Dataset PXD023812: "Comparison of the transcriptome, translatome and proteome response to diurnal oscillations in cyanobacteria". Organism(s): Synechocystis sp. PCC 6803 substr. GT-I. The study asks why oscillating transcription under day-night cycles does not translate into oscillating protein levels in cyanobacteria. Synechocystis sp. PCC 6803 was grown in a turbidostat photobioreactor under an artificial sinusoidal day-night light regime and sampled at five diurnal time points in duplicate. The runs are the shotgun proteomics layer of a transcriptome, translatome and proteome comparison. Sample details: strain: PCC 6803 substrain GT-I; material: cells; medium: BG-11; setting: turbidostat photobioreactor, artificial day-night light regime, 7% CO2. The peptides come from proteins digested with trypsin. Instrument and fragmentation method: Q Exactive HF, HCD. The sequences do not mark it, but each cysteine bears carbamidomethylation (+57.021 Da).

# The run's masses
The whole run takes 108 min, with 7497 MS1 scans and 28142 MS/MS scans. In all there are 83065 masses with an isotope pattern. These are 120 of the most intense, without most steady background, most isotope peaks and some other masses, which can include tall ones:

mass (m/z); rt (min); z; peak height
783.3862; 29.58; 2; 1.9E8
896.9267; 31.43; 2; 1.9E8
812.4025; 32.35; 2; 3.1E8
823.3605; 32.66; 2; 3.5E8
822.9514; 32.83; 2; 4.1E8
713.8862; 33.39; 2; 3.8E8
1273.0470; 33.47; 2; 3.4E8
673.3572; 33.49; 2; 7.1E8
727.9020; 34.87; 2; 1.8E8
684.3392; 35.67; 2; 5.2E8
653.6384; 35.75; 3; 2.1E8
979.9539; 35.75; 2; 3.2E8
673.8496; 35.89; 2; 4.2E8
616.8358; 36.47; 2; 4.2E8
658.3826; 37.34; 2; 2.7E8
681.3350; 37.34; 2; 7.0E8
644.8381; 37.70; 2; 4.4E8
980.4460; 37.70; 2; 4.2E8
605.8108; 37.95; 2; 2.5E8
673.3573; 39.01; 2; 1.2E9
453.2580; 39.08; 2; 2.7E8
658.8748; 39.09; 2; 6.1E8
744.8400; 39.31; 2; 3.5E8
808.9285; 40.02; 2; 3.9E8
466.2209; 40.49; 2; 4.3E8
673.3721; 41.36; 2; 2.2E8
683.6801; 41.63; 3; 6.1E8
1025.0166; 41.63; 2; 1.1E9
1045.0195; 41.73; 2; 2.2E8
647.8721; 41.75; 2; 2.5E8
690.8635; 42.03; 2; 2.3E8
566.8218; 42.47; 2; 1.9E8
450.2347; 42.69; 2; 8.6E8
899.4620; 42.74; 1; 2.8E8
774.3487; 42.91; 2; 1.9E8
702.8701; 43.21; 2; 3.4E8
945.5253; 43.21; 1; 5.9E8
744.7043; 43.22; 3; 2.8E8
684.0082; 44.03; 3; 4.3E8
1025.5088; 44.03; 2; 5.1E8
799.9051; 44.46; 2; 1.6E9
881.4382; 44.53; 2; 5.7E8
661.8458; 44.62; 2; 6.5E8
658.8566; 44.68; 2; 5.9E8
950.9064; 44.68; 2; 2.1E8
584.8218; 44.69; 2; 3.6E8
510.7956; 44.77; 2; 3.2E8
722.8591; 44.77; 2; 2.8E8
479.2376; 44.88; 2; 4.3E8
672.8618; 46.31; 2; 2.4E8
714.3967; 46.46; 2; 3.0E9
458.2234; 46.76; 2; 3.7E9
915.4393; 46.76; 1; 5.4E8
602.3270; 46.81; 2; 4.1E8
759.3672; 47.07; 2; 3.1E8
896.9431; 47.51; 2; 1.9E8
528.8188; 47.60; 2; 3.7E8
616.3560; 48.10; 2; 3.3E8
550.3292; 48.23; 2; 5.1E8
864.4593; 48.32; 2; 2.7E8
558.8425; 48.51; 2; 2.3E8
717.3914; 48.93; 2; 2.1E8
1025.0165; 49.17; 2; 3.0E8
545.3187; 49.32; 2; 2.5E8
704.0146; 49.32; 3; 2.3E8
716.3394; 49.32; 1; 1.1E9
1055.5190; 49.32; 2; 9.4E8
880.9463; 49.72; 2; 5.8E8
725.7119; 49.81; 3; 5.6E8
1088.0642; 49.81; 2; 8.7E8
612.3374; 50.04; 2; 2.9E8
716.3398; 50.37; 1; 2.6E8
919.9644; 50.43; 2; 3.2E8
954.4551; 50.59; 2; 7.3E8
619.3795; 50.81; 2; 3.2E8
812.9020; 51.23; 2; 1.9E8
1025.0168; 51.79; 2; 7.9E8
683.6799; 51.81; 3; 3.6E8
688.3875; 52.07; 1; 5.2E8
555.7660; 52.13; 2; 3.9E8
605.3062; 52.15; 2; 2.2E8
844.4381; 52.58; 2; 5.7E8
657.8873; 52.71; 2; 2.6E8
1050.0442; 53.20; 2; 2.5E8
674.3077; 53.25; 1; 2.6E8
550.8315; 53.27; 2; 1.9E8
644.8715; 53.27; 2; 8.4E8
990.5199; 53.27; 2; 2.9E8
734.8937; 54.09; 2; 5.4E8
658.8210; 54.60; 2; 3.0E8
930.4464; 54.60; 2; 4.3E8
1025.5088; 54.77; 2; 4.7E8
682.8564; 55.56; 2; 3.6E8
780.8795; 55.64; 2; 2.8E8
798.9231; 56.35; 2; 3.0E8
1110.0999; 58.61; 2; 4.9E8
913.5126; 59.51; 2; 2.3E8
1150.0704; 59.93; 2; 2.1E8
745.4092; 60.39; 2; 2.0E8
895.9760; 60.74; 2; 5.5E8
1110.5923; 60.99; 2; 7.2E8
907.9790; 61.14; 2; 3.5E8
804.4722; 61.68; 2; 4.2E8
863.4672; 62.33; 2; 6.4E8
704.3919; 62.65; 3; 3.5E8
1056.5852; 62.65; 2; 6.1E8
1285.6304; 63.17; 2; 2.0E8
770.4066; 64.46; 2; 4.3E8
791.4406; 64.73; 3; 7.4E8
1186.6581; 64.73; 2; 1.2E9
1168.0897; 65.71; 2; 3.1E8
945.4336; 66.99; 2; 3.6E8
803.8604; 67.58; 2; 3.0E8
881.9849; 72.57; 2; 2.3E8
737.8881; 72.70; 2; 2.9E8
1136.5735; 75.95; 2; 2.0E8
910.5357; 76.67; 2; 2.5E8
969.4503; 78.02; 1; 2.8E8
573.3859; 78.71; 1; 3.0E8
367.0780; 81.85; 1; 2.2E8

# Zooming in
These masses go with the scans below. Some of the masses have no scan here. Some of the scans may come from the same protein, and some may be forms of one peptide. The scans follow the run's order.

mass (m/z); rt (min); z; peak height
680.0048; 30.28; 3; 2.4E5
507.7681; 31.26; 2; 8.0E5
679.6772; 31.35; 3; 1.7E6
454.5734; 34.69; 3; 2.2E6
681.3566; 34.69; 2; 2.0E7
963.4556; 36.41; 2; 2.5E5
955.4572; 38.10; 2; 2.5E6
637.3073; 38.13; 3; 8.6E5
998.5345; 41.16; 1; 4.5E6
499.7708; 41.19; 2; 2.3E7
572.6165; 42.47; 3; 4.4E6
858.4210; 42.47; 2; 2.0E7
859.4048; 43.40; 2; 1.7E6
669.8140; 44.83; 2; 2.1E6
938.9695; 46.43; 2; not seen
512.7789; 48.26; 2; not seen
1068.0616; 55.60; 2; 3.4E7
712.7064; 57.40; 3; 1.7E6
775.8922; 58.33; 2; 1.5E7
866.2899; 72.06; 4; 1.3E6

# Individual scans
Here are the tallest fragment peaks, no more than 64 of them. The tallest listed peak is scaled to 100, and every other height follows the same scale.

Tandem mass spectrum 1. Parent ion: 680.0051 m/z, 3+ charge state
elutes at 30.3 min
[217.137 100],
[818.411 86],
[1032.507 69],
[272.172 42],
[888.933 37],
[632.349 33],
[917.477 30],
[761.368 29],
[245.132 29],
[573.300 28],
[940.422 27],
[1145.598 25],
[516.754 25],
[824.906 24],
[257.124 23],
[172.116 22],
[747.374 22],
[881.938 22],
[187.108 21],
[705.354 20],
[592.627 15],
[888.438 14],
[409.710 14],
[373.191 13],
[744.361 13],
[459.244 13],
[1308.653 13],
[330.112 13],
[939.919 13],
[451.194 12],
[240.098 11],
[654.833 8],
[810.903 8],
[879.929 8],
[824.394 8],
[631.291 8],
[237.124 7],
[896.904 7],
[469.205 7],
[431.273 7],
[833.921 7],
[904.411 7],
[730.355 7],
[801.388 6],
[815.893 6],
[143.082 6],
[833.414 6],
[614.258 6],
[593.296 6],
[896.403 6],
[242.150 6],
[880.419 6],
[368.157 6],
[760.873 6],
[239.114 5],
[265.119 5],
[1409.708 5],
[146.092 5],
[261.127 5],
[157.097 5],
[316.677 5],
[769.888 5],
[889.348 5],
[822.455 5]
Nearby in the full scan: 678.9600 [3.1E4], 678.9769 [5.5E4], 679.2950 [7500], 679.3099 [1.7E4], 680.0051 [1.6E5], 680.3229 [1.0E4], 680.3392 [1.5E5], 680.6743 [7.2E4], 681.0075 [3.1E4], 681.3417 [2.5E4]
Match: MIQQQTYLN(deam)VADNSGARK - 99%
From: Large ribosomal subunit protein uL14 (rplN, P73310)
Matched peaks: 217.137: a2, 237.124: int(TY-CO), 242.150: int(IQ), 245.132: b2, 257.124: int(QQ), 265.119: int(TY), 316.677: y6^2, 373.191: b3, 409.710: y8^2, 431.273: y4, 459.244: y9^2, 516.754: y10^2, 573.300: y11^2, 632.349: y6, 654.833: y12^2, 705.354: y13^2, 730.355: b6, 747.374: y7, 760.873: y14-NH3^2, 801.388: y8-NH3, 818.411: y8, 824.906: y15-NH3^2, 833.414: y15^2, 833.921: y15^2 isotope, 888.438: y16-H2O^2, 888.933: y16-NH3^2, 917.477: y9, 1032.507: y10, 1145.598: y11, 1308.653: y12, 1409.708: y13

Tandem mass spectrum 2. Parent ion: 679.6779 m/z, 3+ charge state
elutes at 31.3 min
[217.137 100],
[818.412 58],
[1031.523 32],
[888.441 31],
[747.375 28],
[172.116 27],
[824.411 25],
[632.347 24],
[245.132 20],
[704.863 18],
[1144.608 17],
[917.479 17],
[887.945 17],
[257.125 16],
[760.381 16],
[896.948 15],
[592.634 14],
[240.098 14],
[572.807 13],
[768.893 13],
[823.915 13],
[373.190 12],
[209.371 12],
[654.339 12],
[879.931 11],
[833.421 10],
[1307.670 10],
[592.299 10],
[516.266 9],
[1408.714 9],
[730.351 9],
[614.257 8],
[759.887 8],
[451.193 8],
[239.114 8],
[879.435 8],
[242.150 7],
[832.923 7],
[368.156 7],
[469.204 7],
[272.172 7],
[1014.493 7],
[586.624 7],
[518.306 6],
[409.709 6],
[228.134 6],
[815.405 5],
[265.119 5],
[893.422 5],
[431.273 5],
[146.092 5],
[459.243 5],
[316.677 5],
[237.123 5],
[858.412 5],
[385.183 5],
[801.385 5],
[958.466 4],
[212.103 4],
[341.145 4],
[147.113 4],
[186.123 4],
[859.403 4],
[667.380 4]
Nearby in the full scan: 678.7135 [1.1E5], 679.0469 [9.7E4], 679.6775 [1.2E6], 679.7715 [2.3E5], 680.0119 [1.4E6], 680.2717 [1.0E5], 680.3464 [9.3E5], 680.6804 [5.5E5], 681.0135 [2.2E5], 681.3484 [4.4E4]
Against scan 1, this peptide measures about 0.98 Da lighter. Shared peaks include that scan's y4, y6, y6^2, y7, y8, y8^2, y9 and y9^2. Moved by the same mass, divided by the ion's charge: that scan's y10 to 1031.523, y10^2 to 516.266, y11 to 1144.608, y11^2 to 572.807, y12 to 1307.670.
Match: MIQQQTYLNVADNSGARK - 99%
From: Large ribosomal subunit protein uL14 (rplN, P73310)
Matched peaks: 147.113: y1, 217.137: a2, 228.134: int(LN), 237.123: int(TY-CO), 242.150: int(IQ), 245.132: b2, 257.125: int(QQ), 265.119: int(TY), 316.677: y6^2, 373.190: b3, 385.183: int(QQQ), 409.709: y8^2, 431.273: y4, 459.243: y9^2, 516.266: y10^2, 518.306: y5, 572.807: y11^2, 632.347: y6, 654.339: y12^2, 704.863: y13^2, 730.351: b6, 747.375: y7, 759.887: y14-H2O^2, 760.381: y14-NH3^2, 768.893: y14^2, 801.385: y8-NH3, 818.412: y8, 823.915: y15-H2O^2, 824.411: y15-NH3^2, 832.923: y15^2, 833.421: y15^2 isotope, 887.945: y16-H2O^2, 888.441: y16-NH3^2, 893.422: b7, 896.948: y16^2, 917.479: y9, 1014.493: y10-NH3, 1031.523: y10, 1144.608: y11, 1307.670: y12, 1408.714: y13

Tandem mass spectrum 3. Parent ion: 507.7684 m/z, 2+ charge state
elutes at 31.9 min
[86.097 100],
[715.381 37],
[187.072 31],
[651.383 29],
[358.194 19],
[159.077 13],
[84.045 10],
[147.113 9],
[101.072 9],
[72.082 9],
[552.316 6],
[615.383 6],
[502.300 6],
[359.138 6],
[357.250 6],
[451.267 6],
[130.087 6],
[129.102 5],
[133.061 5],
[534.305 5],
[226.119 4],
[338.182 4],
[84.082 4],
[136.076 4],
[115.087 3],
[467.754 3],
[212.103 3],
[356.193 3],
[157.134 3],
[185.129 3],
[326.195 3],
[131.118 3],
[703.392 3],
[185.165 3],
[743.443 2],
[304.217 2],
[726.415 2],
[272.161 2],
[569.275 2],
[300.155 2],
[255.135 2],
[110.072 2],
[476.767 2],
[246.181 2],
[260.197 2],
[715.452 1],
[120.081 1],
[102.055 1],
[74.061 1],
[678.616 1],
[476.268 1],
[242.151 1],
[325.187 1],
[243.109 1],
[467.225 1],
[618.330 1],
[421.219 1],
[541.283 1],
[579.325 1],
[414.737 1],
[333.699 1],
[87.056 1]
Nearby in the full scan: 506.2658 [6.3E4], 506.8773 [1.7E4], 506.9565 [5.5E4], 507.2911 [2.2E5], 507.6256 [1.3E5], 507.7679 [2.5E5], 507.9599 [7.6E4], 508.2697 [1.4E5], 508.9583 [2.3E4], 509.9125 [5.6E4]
Match: DALPNM(ox)PIK - 99%
From: Large ribosomal subunit protein uL14 (rplN, P73310)
Matched peaks: 84.082: Imm-K-NH3, 86.097: Imm-L/I, 87.056: Imm-N, 129.102: y1-H2O, 130.087: y1-NH3, 147.113: y1, 157.134: int(AL-CO), 159.077: a2, 185.129: int(AL), 187.072: b2, 212.103: int(PN), 260.197: y2, 272.161: a3, 300.155: b3, 325.187: int(LPN), 326.195: y6-CH4SO^2, 357.250: y3, 358.194: y6^2, 359.138: int(PNM(ox)), 414.737: y7^2, 569.275: int(PNM(ox)PI), 618.330: y5, 651.383: y6-CH4SO, 715.381: y6

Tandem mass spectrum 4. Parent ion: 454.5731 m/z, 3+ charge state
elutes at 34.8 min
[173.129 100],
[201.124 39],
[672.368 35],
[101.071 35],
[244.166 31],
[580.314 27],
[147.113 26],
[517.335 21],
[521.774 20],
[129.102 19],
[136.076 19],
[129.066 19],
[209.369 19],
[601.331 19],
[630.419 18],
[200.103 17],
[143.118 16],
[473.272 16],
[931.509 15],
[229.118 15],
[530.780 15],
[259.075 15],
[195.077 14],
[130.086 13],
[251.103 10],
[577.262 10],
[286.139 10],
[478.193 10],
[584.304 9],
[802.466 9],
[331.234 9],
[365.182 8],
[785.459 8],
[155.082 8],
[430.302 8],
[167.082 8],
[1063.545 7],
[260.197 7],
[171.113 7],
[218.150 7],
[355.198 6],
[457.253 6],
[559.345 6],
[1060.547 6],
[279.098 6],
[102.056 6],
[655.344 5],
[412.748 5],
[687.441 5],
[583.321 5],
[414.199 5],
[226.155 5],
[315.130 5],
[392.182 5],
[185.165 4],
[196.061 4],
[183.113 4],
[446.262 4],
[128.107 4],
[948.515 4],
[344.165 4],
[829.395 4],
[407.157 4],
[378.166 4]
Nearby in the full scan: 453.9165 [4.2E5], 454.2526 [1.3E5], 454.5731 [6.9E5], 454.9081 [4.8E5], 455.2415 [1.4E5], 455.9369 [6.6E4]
Match: GAAVDYLAQTQPK - 99%
From: Probable 2-phosphosulfolactate phosphatase (comB, P73849)
Matched peaks: 101.071: a2, 129.066: b2, 129.102: y1-H2O, 130.086: y1-NH3, 136.076: Imm-Y, 147.113: y1, 200.103: b3, 226.155: y2-H2O, 244.166: y2, 286.139: int(AVD), 355.198: y3-NH3, 378.166: int(VDY), 392.182: int(DYL), 414.199: b5, 473.272: y4, 577.262: b6, 583.321: y5-H2O, 584.304: y5-NH3, 601.331: y5, 655.344: y6-NH3, 672.368: y6, 785.459: y7, 948.515: y8, 1063.545: y9
Likely also present: SLVEEDKLDLAK [z=3] - 201.124: b2, 218.150: y2, 331.234: y3, 446.262: y4, 559.345: y5, 687.441: y6, 802.466: y7, 931.509: y8, 1060.547: y9

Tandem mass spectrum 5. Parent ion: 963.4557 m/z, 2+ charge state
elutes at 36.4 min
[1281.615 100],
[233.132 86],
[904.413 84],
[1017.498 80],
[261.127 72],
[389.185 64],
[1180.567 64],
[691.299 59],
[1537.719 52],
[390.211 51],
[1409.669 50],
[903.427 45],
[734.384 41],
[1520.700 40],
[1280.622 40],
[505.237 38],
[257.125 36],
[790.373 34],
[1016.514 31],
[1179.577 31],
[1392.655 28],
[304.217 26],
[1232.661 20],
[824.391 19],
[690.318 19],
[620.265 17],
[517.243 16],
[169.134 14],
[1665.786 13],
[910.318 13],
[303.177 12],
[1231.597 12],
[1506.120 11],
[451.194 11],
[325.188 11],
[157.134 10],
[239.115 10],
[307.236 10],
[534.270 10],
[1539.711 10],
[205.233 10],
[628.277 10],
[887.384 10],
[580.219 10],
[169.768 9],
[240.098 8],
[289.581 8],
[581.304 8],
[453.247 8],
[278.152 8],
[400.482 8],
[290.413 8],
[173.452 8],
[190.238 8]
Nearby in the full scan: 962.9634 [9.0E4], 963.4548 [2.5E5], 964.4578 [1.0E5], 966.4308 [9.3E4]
Match: M(ox)IQQQTYLNVADN(deam)SGAR - 99%
From: Large ribosomal subunit protein uL14 (rplN, P73310)
Matched peaks: 233.132: a2, 257.125: int(QQ), 261.127: b2, 303.177: y3, 325.188: b3-CH4SO, 389.185: b3, 390.211: y4, 453.247: b4-CH4SO, 505.237: y5, 517.243: b4, 581.304: b5-CH4SO, 620.265: y6, 628.277: b5-NH3, 691.299: y7, 790.373: y8, 824.391: y15-H2O^2, 887.384: y9-NH3, 904.413: y9, 1017.498: y10, 1180.567: y11, 1281.615: y12, 1392.655: y13-NH3, 1409.669: y13, 1520.700: y14-NH3, 1537.719: y14, 1665.786: y15

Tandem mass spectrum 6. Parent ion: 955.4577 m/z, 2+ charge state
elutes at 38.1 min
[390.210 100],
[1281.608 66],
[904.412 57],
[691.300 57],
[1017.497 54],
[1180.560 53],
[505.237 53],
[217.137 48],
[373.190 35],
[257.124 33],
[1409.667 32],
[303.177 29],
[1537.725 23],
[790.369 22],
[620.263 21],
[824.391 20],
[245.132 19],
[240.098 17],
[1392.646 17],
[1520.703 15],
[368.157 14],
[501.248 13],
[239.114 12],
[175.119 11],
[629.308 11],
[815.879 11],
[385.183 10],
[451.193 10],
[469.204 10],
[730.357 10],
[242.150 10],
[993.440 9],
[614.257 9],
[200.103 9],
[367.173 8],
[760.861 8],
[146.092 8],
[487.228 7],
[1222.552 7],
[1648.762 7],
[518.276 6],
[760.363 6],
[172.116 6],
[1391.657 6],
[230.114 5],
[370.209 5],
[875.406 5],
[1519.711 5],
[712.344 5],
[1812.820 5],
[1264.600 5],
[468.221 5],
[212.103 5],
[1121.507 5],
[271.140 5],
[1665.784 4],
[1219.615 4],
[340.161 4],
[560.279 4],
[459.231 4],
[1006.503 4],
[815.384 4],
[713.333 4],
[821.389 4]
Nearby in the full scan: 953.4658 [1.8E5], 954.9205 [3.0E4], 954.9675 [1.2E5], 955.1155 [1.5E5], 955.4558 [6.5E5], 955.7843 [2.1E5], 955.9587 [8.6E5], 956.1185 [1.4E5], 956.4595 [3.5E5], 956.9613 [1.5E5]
Against scan 5, this peptide measures about 16.00 Da lighter. Shared peaks include scan 5's y8, y9, y10, y11, y12, y13, y14 and y15. Shifted by that mass: that scan's b2 to 245.132, b3 to 373.190, b4 to 501.248.
Match: MIQQQTYLNVADN(deam)SGAR - 99%
From: Large ribosomal subunit protein uL14 (rplN, P73310)
Matched peaks: 175.119: y1, 212.103: int(QT-H2O), 217.137: a2, 230.114: int(QT), 242.150: int(IQ), 245.132: b2, 257.124: int(QQ), 303.177: y3, 370.209: int(IQQ), 373.190: b3, 385.183: int(QQQ), 390.210: y4, 487.228: y5-H2O, 501.248: b4, 505.237: y5, 620.263: y6, 629.308: b5, 691.300: y7, 712.344: b6-H2O, 713.333: b6-NH3, 730.357: b6, 760.363: y14-H2O^2, 760.861: y14-H2O^2 isotope, 790.369: y8, 824.391: y15-H2O^2, 875.406: b7-H2O, 904.412: y9, 1006.503: b8, 1017.497: y10, 1180.560: y11, 1219.615: b10, 1281.608: y12, 1391.657: y13-H2O, 1392.646: y13-NH3, 1409.667: y13, 1519.711: y14-H2O, 1520.703: b13, 1537.725: y14, 1648.762: y15-NH3, 1665.784: y15

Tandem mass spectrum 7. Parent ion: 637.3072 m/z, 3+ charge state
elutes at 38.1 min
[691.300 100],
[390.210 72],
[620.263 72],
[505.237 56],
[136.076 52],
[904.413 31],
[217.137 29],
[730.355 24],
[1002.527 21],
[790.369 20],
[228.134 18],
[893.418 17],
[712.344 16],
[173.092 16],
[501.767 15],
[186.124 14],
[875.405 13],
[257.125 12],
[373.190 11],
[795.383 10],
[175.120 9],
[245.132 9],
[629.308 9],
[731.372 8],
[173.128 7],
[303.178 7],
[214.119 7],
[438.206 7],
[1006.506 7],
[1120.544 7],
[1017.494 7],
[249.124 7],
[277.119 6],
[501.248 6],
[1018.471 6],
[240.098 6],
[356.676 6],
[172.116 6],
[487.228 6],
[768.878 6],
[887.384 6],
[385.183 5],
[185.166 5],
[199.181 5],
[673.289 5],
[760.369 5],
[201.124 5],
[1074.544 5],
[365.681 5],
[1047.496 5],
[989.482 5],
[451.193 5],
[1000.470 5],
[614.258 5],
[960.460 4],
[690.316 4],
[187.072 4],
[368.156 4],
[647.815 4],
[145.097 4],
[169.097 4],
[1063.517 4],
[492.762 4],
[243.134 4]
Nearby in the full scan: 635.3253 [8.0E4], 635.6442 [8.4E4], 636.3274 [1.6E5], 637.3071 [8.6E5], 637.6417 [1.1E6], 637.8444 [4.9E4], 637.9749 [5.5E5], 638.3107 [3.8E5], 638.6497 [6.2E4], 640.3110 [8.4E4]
The same neutral mass as scan 6, at another charge and at about the same time. The peaks in common include that scan's y3, y4, y5, y6, y7, y8, y9 and y10.
Match: MIQQQTYLNVADN(deam)SGAR - 99%
From: Large ribosomal subunit protein uL14 (rplN, P73310)
Matched peaks: 136.076: Imm-Y, 175.120: y1, 186.124: int(NV-CO), 187.072: int(AD), 214.119: int(NV), 217.137: a2, 228.134: int(LN), 245.132: b2, 257.125: int(QQ), 303.178: y3, 373.190: b3, 385.183: int(QQQ), 390.210: y4, 487.228: y5-H2O, 501.248: b4, 505.237: y5, 620.263: y6, 629.308: b5, 673.289: y7-H2O, 691.300: y7, 712.344: b6-H2O, 730.355: b6, 790.369: y8, 875.405: b7-H2O, 887.384: y9-NH3, 893.418: b7, 904.413: y9, 989.482: b8-NH3, 1000.470: y10-NH3, 1006.506: b8, 1017.494: y10, 1120.544: b9

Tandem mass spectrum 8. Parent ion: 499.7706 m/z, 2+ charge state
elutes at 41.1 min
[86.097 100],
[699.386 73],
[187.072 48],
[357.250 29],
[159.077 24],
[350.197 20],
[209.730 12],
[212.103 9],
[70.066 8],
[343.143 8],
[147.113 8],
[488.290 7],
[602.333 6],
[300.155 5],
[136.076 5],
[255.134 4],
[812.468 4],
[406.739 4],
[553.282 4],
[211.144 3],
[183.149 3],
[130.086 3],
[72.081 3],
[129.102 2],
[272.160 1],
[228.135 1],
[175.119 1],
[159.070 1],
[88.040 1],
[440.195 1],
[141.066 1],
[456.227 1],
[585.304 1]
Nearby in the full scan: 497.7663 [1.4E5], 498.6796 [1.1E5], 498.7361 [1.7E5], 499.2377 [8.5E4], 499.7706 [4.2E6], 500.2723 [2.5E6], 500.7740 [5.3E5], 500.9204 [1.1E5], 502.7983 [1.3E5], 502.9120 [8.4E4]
Compared with scan 3, this peptide measures about 16.00 Da lighter. Shared peaks include scan 3's b2, b3, y1 and y3. Shifted by that mass, divided by the ion's charge: scan 3's y5 to 602.333, y6 to 699.386, y6^2 to 350.197, y7^2 to 406.739.
Match: DALPNMPIK - 99%
From: Large ribosomal subunit protein uL14 (rplN, P73310)
Matched peaks: 70.066: Imm-P, 86.097: Imm-L/I, 88.040: a1, 129.102: y1-H2O, 130.086: y1-NH3, 147.113: y1, 159.077: a2, 183.149: int(LP-CO), 187.072: b2, 211.144: int(LP), 212.103: int(PN), 272.160: a3, 300.155: b3, 343.143: int(PNM), 350.197: y6^2, 357.250: y3, 406.739: y7^2, 440.195: int(PNMP), 456.227: int(LPNM), 488.290: y4, 553.282: int(PNMPI), 585.304: y5-NH3, 602.333: y5, 699.386: y6, 812.468: y7

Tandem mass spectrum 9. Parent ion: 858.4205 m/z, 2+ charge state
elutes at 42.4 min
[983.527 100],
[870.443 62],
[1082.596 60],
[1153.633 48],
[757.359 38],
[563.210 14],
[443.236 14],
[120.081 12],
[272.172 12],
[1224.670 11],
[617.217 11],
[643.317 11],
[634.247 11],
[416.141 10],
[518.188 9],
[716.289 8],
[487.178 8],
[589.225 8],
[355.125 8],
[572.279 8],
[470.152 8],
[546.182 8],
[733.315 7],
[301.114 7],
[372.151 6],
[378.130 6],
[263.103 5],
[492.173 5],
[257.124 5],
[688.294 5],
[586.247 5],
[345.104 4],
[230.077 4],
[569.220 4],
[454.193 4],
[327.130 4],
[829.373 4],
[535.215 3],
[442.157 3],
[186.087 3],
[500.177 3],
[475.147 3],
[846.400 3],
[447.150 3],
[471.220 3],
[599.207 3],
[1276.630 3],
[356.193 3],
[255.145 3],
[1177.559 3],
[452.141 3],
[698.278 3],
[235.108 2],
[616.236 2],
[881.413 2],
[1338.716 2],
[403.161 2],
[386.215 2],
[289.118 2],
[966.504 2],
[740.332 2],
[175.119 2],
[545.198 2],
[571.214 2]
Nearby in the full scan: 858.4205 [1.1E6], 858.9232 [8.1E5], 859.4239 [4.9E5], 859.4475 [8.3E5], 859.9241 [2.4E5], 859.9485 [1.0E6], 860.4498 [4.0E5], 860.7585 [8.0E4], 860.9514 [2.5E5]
Match: FDDNAAVIINAEGNPR - 99%
From: Large ribosomal subunit protein uL14 (rplN, P73310)
Matched peaks: 120.081: Imm-F, 175.119: y1, 186.087: int(NA), 230.077: int(DN), 235.108: a2, 255.145: y2-NH3, 257.124: int(NAA), 263.103: b2, 272.172: y2, 301.114: int(DNA), 345.104: int(DDN), 356.193: int(NAAV), 372.151: int(DNAA), 378.130: b3, 386.215: y3, 416.141: int(DDNA), 443.236: y4, 475.147: b4-NH3, 492.173: b4, 535.215: a5, 545.198: b5-H2O, 546.182: b5-NH3, 563.210: b5, 572.279: y5, 616.236: b6-H2O, 617.217: b6-NH3, 634.247: b6, 643.317: y6, 716.289: b7-NH3, 733.315: b7, 740.332: y7-NH3, 757.359: y7, 829.373: b8-NH3, 846.400: b8, 870.443: y8, 966.504: y9-NH3, 983.527: y9, 1082.596: y10, 1153.633: y11, 1224.670: y12, 1338.716: y13

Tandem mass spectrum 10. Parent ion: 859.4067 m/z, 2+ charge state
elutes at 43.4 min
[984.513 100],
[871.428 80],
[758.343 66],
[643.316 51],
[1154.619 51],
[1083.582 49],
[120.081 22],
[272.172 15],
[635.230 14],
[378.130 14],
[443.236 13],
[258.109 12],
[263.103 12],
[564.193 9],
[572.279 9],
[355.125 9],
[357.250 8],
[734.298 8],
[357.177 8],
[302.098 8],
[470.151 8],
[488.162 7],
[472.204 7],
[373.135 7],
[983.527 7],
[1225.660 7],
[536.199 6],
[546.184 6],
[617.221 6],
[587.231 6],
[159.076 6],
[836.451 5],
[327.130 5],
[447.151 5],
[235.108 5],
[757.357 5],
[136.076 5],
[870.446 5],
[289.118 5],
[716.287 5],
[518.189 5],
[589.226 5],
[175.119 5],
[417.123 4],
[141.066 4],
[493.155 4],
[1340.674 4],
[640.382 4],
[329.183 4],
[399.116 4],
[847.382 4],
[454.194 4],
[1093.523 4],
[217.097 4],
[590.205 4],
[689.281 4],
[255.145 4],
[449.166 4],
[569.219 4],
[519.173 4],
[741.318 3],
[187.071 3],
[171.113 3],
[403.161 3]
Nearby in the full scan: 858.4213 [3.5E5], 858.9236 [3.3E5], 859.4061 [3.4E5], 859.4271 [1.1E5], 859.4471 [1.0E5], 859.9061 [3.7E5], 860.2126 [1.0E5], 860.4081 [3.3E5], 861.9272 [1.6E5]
Against scan 9, the neutral mass is about 1.97 Da heavier. Shared peaks include scan 9's b2, b3, y1, y2, y4, y5 and y6. Moved by the same mass: scan 9's y13 to 1340.674.
Match: FDDN(deam)AAVIIN(deam)AEGNPR - 99%
From: Large ribosomal subunit protein uL14 (rplN, P73310)
Matched peaks: 120.081: Imm-F, 159.076: int(N(deam)A-CO), 171.113: int(AV), 175.119: y1, 187.071: int(N(deam)A), 235.108: a2, 255.145: y2-NH3, 258.109: int(N(deam)AA), 263.103: b2, 272.172: y2, 302.098: int(DN(deam)A), 357.177: int(N(deam)AAV), 373.135: int(DN(deam)AA), 378.130: b3, 417.123: int(DDN(deam)A), 443.236: y4, 493.155: b4, 536.199: a5, 546.184: b5-H2O, 564.193: b5, 572.279: y5, 617.221: b6-H2O, 635.230: b6, 643.316: y6, 716.287: b7-H2O, 734.298: b7, 741.318: y7-NH3, 758.343: y7, 847.382: b8, 871.428: y8, 984.513: y9, 1083.582: y10, 1154.619: y11, 1225.660: y12, 1340.674: y13

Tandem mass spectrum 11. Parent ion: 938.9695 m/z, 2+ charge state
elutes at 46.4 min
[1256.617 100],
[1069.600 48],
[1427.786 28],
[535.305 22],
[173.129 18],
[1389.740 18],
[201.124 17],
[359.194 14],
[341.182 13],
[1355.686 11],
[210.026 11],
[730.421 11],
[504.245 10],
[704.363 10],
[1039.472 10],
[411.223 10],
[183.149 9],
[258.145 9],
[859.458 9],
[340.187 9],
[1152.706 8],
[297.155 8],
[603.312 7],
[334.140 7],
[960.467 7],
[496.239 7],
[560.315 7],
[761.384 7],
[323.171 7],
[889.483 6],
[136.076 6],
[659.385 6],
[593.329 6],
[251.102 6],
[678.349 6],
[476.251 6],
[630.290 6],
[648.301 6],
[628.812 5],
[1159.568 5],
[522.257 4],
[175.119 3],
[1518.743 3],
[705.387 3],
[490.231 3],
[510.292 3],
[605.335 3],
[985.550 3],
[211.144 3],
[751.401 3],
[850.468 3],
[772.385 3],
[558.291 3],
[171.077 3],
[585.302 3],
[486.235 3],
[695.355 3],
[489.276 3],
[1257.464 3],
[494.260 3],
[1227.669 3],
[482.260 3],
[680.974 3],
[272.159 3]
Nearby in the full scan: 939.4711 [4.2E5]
Match: GLTSYVPAQTSYIYDAK - 99%
From: Penicillin-binding protein 1B (mrcA, P74216)
Matched peaks: 136.076: Imm-Y, 201.124: y2-NH3, 272.159: b3, 297.155: int(PAQ), 341.182: b4-H2O, 359.194: b4, 494.260: a5, 496.239: y4, 504.245: b5-H2O, 522.257: b5, 603.312: b6-H2O, 628.812: y11^2, 648.301: int(PAQTSY), 678.349: y12^2, 772.385: y6, 960.467: y8, 1159.568: y10, 1256.617: y11, 1355.686: y12, 1518.743: y13

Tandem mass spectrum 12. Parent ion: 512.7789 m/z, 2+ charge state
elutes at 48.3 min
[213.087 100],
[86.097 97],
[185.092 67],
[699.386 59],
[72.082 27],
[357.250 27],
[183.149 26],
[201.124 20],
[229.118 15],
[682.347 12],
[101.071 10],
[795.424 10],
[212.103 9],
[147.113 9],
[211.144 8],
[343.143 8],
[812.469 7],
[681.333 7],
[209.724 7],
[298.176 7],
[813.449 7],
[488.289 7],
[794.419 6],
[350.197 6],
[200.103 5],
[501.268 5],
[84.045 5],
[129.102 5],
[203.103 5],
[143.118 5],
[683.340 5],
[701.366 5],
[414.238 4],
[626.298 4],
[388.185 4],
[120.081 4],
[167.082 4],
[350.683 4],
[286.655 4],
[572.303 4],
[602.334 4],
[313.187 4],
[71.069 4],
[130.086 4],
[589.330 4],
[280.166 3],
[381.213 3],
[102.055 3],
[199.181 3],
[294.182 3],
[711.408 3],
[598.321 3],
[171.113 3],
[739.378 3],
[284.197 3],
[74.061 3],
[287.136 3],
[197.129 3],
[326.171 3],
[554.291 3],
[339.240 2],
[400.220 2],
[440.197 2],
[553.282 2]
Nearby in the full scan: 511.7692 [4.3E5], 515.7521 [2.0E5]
Compared with scan 8, the neutral mass is about 26.02 Da heavier. Recurring here: scan 8's y1, y3, y4, y5, y6, y6^2 and y7. Shifted by that mass: that scan's b2 to 213.087, b3 to 326.171.
Match: (+26)-DALPNMPIK - 80%
From: Large ribosomal subunit protein uL14 (rplN, P73310), if the peptide is right
Matched peaks: 86.097: Imm-L/I, 129.102: y1-H2O, 130.086: y1-NH3, 147.113: y1, 183.149: int(LP-CO), 185.092: a2, 211.144: int(LP), 212.103: int(PN), 213.087: b2, 298.176: a3, 326.171: b3, 339.240: y3-H2O, 343.143: int(PNM), 350.197: y6^2, 357.250: y3, 440.197: int(PNMP), 488.289: y4, 553.282: int(PNMPI), 602.334: y5, 699.386: y6, 812.469: y7

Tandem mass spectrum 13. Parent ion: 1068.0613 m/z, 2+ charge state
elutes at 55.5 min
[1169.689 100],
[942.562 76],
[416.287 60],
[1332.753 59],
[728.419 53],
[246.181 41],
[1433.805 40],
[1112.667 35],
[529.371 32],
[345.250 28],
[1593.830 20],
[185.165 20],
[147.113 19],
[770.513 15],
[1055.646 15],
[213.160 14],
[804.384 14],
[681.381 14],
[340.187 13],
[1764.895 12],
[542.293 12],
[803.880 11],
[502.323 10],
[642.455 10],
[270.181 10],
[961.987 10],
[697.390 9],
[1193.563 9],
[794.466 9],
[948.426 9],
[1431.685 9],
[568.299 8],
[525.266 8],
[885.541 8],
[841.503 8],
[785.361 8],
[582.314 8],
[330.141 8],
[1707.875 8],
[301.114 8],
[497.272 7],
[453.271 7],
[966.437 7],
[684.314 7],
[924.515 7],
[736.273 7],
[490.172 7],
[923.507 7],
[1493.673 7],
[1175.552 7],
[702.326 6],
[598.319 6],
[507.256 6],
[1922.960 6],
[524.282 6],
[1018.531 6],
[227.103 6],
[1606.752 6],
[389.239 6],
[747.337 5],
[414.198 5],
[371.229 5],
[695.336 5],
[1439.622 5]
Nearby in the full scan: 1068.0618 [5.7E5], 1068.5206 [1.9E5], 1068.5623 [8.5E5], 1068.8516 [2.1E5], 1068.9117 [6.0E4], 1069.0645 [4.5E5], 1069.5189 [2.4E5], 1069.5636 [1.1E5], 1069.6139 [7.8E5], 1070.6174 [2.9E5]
Match: VLGTGNCTYGGIGDQIIAVVK - 99%
From: Large ribosomal subunit protein uL14 (rplN, P73310)
Matched peaks: 147.113: y1, 185.165: a2, 213.160: b2, 246.181: y2, 270.181: b3, 301.114: int(GDQ), 330.141: int(GTGN), 345.250: y3, 371.229: b4, 414.198: int(IGDQ), 416.287: y4, 524.282: b6-H2O, 525.266: b6-NH3, 529.371: y5, 542.293: b6, 642.455: y6, 684.314: b7-H2O, 702.326: b7, 770.513: y7, 785.361: b8-H2O, 885.541: y8, 942.562: y9, 948.426: b9-H2O, 961.987: y19^2, 966.437: b9, 1018.531: y20^2, 1055.646: y10, 1112.667: y11, 1169.689: y12, 1175.552: b12-H2O, 1193.563: b12, 1332.753: y13, 1433.805: y14, 1493.673: b15, 1593.830: y15, 1606.752: b16, 1707.875: y16, 1764.895: y17, 1922.960: y19

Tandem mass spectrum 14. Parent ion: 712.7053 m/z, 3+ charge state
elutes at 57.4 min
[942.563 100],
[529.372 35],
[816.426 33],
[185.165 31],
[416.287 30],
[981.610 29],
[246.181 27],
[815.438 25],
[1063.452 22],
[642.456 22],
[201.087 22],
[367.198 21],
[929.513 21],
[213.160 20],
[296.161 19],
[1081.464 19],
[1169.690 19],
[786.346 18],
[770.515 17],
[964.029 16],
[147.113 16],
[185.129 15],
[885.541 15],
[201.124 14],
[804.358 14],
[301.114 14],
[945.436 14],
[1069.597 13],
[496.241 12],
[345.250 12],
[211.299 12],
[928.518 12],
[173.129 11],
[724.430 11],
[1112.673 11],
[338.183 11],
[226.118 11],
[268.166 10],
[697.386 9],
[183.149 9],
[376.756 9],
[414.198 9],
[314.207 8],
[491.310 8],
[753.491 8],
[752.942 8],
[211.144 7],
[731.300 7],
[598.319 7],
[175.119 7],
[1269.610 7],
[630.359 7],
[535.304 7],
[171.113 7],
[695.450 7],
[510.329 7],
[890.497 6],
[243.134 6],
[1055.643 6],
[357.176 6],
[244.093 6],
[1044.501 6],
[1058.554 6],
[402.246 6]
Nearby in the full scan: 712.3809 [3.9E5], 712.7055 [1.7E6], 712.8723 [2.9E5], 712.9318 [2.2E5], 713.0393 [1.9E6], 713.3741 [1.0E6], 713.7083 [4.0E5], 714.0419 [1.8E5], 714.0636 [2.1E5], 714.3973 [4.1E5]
Against scan 13, this peptide measures about 0.99 Da heavier. Recurring here: that scan's y5, y6, y7, y8, y9, y10, y11 and y12.
Match: VLGTGN(deam)CTYGGIGDQIIAVVK - 90%
From: Large ribosomal subunit protein uL14 (rplN, P73310)
Matched peaks: 147.113: y1, 171.113: int(LG), 173.129: y3^2, 185.129: int(IA), 185.165: a2, 213.160: b2, 244.093: int(DQ), 246.181: y2, 301.114: int(GDQ), 345.250: y3, 357.176: int(DQI), 414.198: int(IGDQ), 416.287: y4, 529.372: y5, 642.456: y6, 753.491: y7-NH3, 770.515: y7, 786.346: b8-H2O, 804.358: b8, 885.541: y8, 942.563: y9, 1055.643: y10, 1063.452: b11-H2O, 1081.464: b11, 1112.673: y11, 1169.690: y12

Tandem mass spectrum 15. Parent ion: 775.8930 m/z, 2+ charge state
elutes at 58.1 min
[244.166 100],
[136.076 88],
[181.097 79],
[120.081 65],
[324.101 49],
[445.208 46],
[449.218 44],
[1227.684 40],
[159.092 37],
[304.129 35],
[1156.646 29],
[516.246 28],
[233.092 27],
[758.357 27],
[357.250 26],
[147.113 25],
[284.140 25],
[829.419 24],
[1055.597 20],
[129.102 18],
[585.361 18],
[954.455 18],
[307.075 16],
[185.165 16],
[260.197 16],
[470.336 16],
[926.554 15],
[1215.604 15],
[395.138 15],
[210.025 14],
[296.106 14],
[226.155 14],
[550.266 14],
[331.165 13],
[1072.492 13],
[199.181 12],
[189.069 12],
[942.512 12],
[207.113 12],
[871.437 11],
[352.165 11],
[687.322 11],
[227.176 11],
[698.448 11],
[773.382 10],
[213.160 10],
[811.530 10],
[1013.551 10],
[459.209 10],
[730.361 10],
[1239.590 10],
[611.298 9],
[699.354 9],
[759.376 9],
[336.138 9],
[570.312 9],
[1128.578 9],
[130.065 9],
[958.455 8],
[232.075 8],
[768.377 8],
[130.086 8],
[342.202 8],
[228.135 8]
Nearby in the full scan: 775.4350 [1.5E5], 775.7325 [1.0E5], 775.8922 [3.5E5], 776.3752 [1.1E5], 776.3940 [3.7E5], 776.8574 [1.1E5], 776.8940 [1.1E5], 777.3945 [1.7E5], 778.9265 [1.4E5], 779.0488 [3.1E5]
Match: YCATEDLIDILPK - 99%
From: Probable 2-phosphosulfolactate phosphatase (comB, P73849)
Matched peaks: 129.102: y1-H2O, 130.086: y1-NH3, 136.076: Imm-Y, 147.113: y1, 226.155: y2-H2O, 244.166: y2, 296.106: a2, 324.101: b2, 342.202: int(DLI), 357.250: y3, 395.138: b3, 459.209: int(TEDL), 470.336: y4, 570.312: y10-NH3^2, 585.361: y5, 698.448: y6, 811.530: y7, 926.554: y8, 1055.597: y9, 1156.646: y10, 1227.684: y11

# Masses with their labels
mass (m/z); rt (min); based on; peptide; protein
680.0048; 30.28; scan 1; MIQQQTYLN(deam)VADNSGARK; rplN
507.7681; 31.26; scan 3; DALPNM(ox)PIK; rplN
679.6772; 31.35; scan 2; MIQQQTYLNVADNSGARK; rplN
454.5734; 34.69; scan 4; GAAVDYLAQTQPK; comB
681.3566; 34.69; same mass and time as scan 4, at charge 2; GAAVDYLAQTQPK; comB
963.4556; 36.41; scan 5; M(ox)IQQQTYLNVADN(deam)SGAR; rplN
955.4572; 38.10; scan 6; MIQQQTYLNVADN(deam)SGAR; rplN
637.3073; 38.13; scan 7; MIQQQTYLNVADN(deam)SGAR; rplN
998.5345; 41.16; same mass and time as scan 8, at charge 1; DALPNMPIK; rplN
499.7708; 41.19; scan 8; DALPNMPIK; rplN
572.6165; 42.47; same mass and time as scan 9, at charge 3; FDDNAAVIINAEGNPR; rplN
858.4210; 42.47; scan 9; FDDNAAVIINAEGNPR; rplN
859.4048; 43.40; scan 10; FDDN(deam)AAVIIN(deam)AEGNPR; rplN
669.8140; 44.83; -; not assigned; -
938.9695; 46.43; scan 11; GLTSYVPAQTSYIYDAK; mrcA
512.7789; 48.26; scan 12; (+26)-DALPNMPIK (uncertain); rplN, if the peptide is right
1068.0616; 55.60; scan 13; VLGTGNCTYGGIGDQIIAVVK; rplN
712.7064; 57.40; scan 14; VLGTGN(deam)CTYGGIGDQIIAVVK; rplN
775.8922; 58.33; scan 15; YCATEDLIDILPK; comB
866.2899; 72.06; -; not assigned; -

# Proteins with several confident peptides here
- Scans 1, 2, 3, 5, 6, 7, 8, 9, 10, 13 and 14: 5 peptides of Large ribosomal subunit protein uL14 (rplN, P73310). These scans cover residues 1-18, 24-53 and 79-94 of its 122 residues. Scan 12 may belong here too.
- Scans 4 and 15: 2 peptides of Probable 2-phosphosulfolactate phosphatase (comB, P73849). These scans cover residues 127-139 and 219-231 of its 241 residues.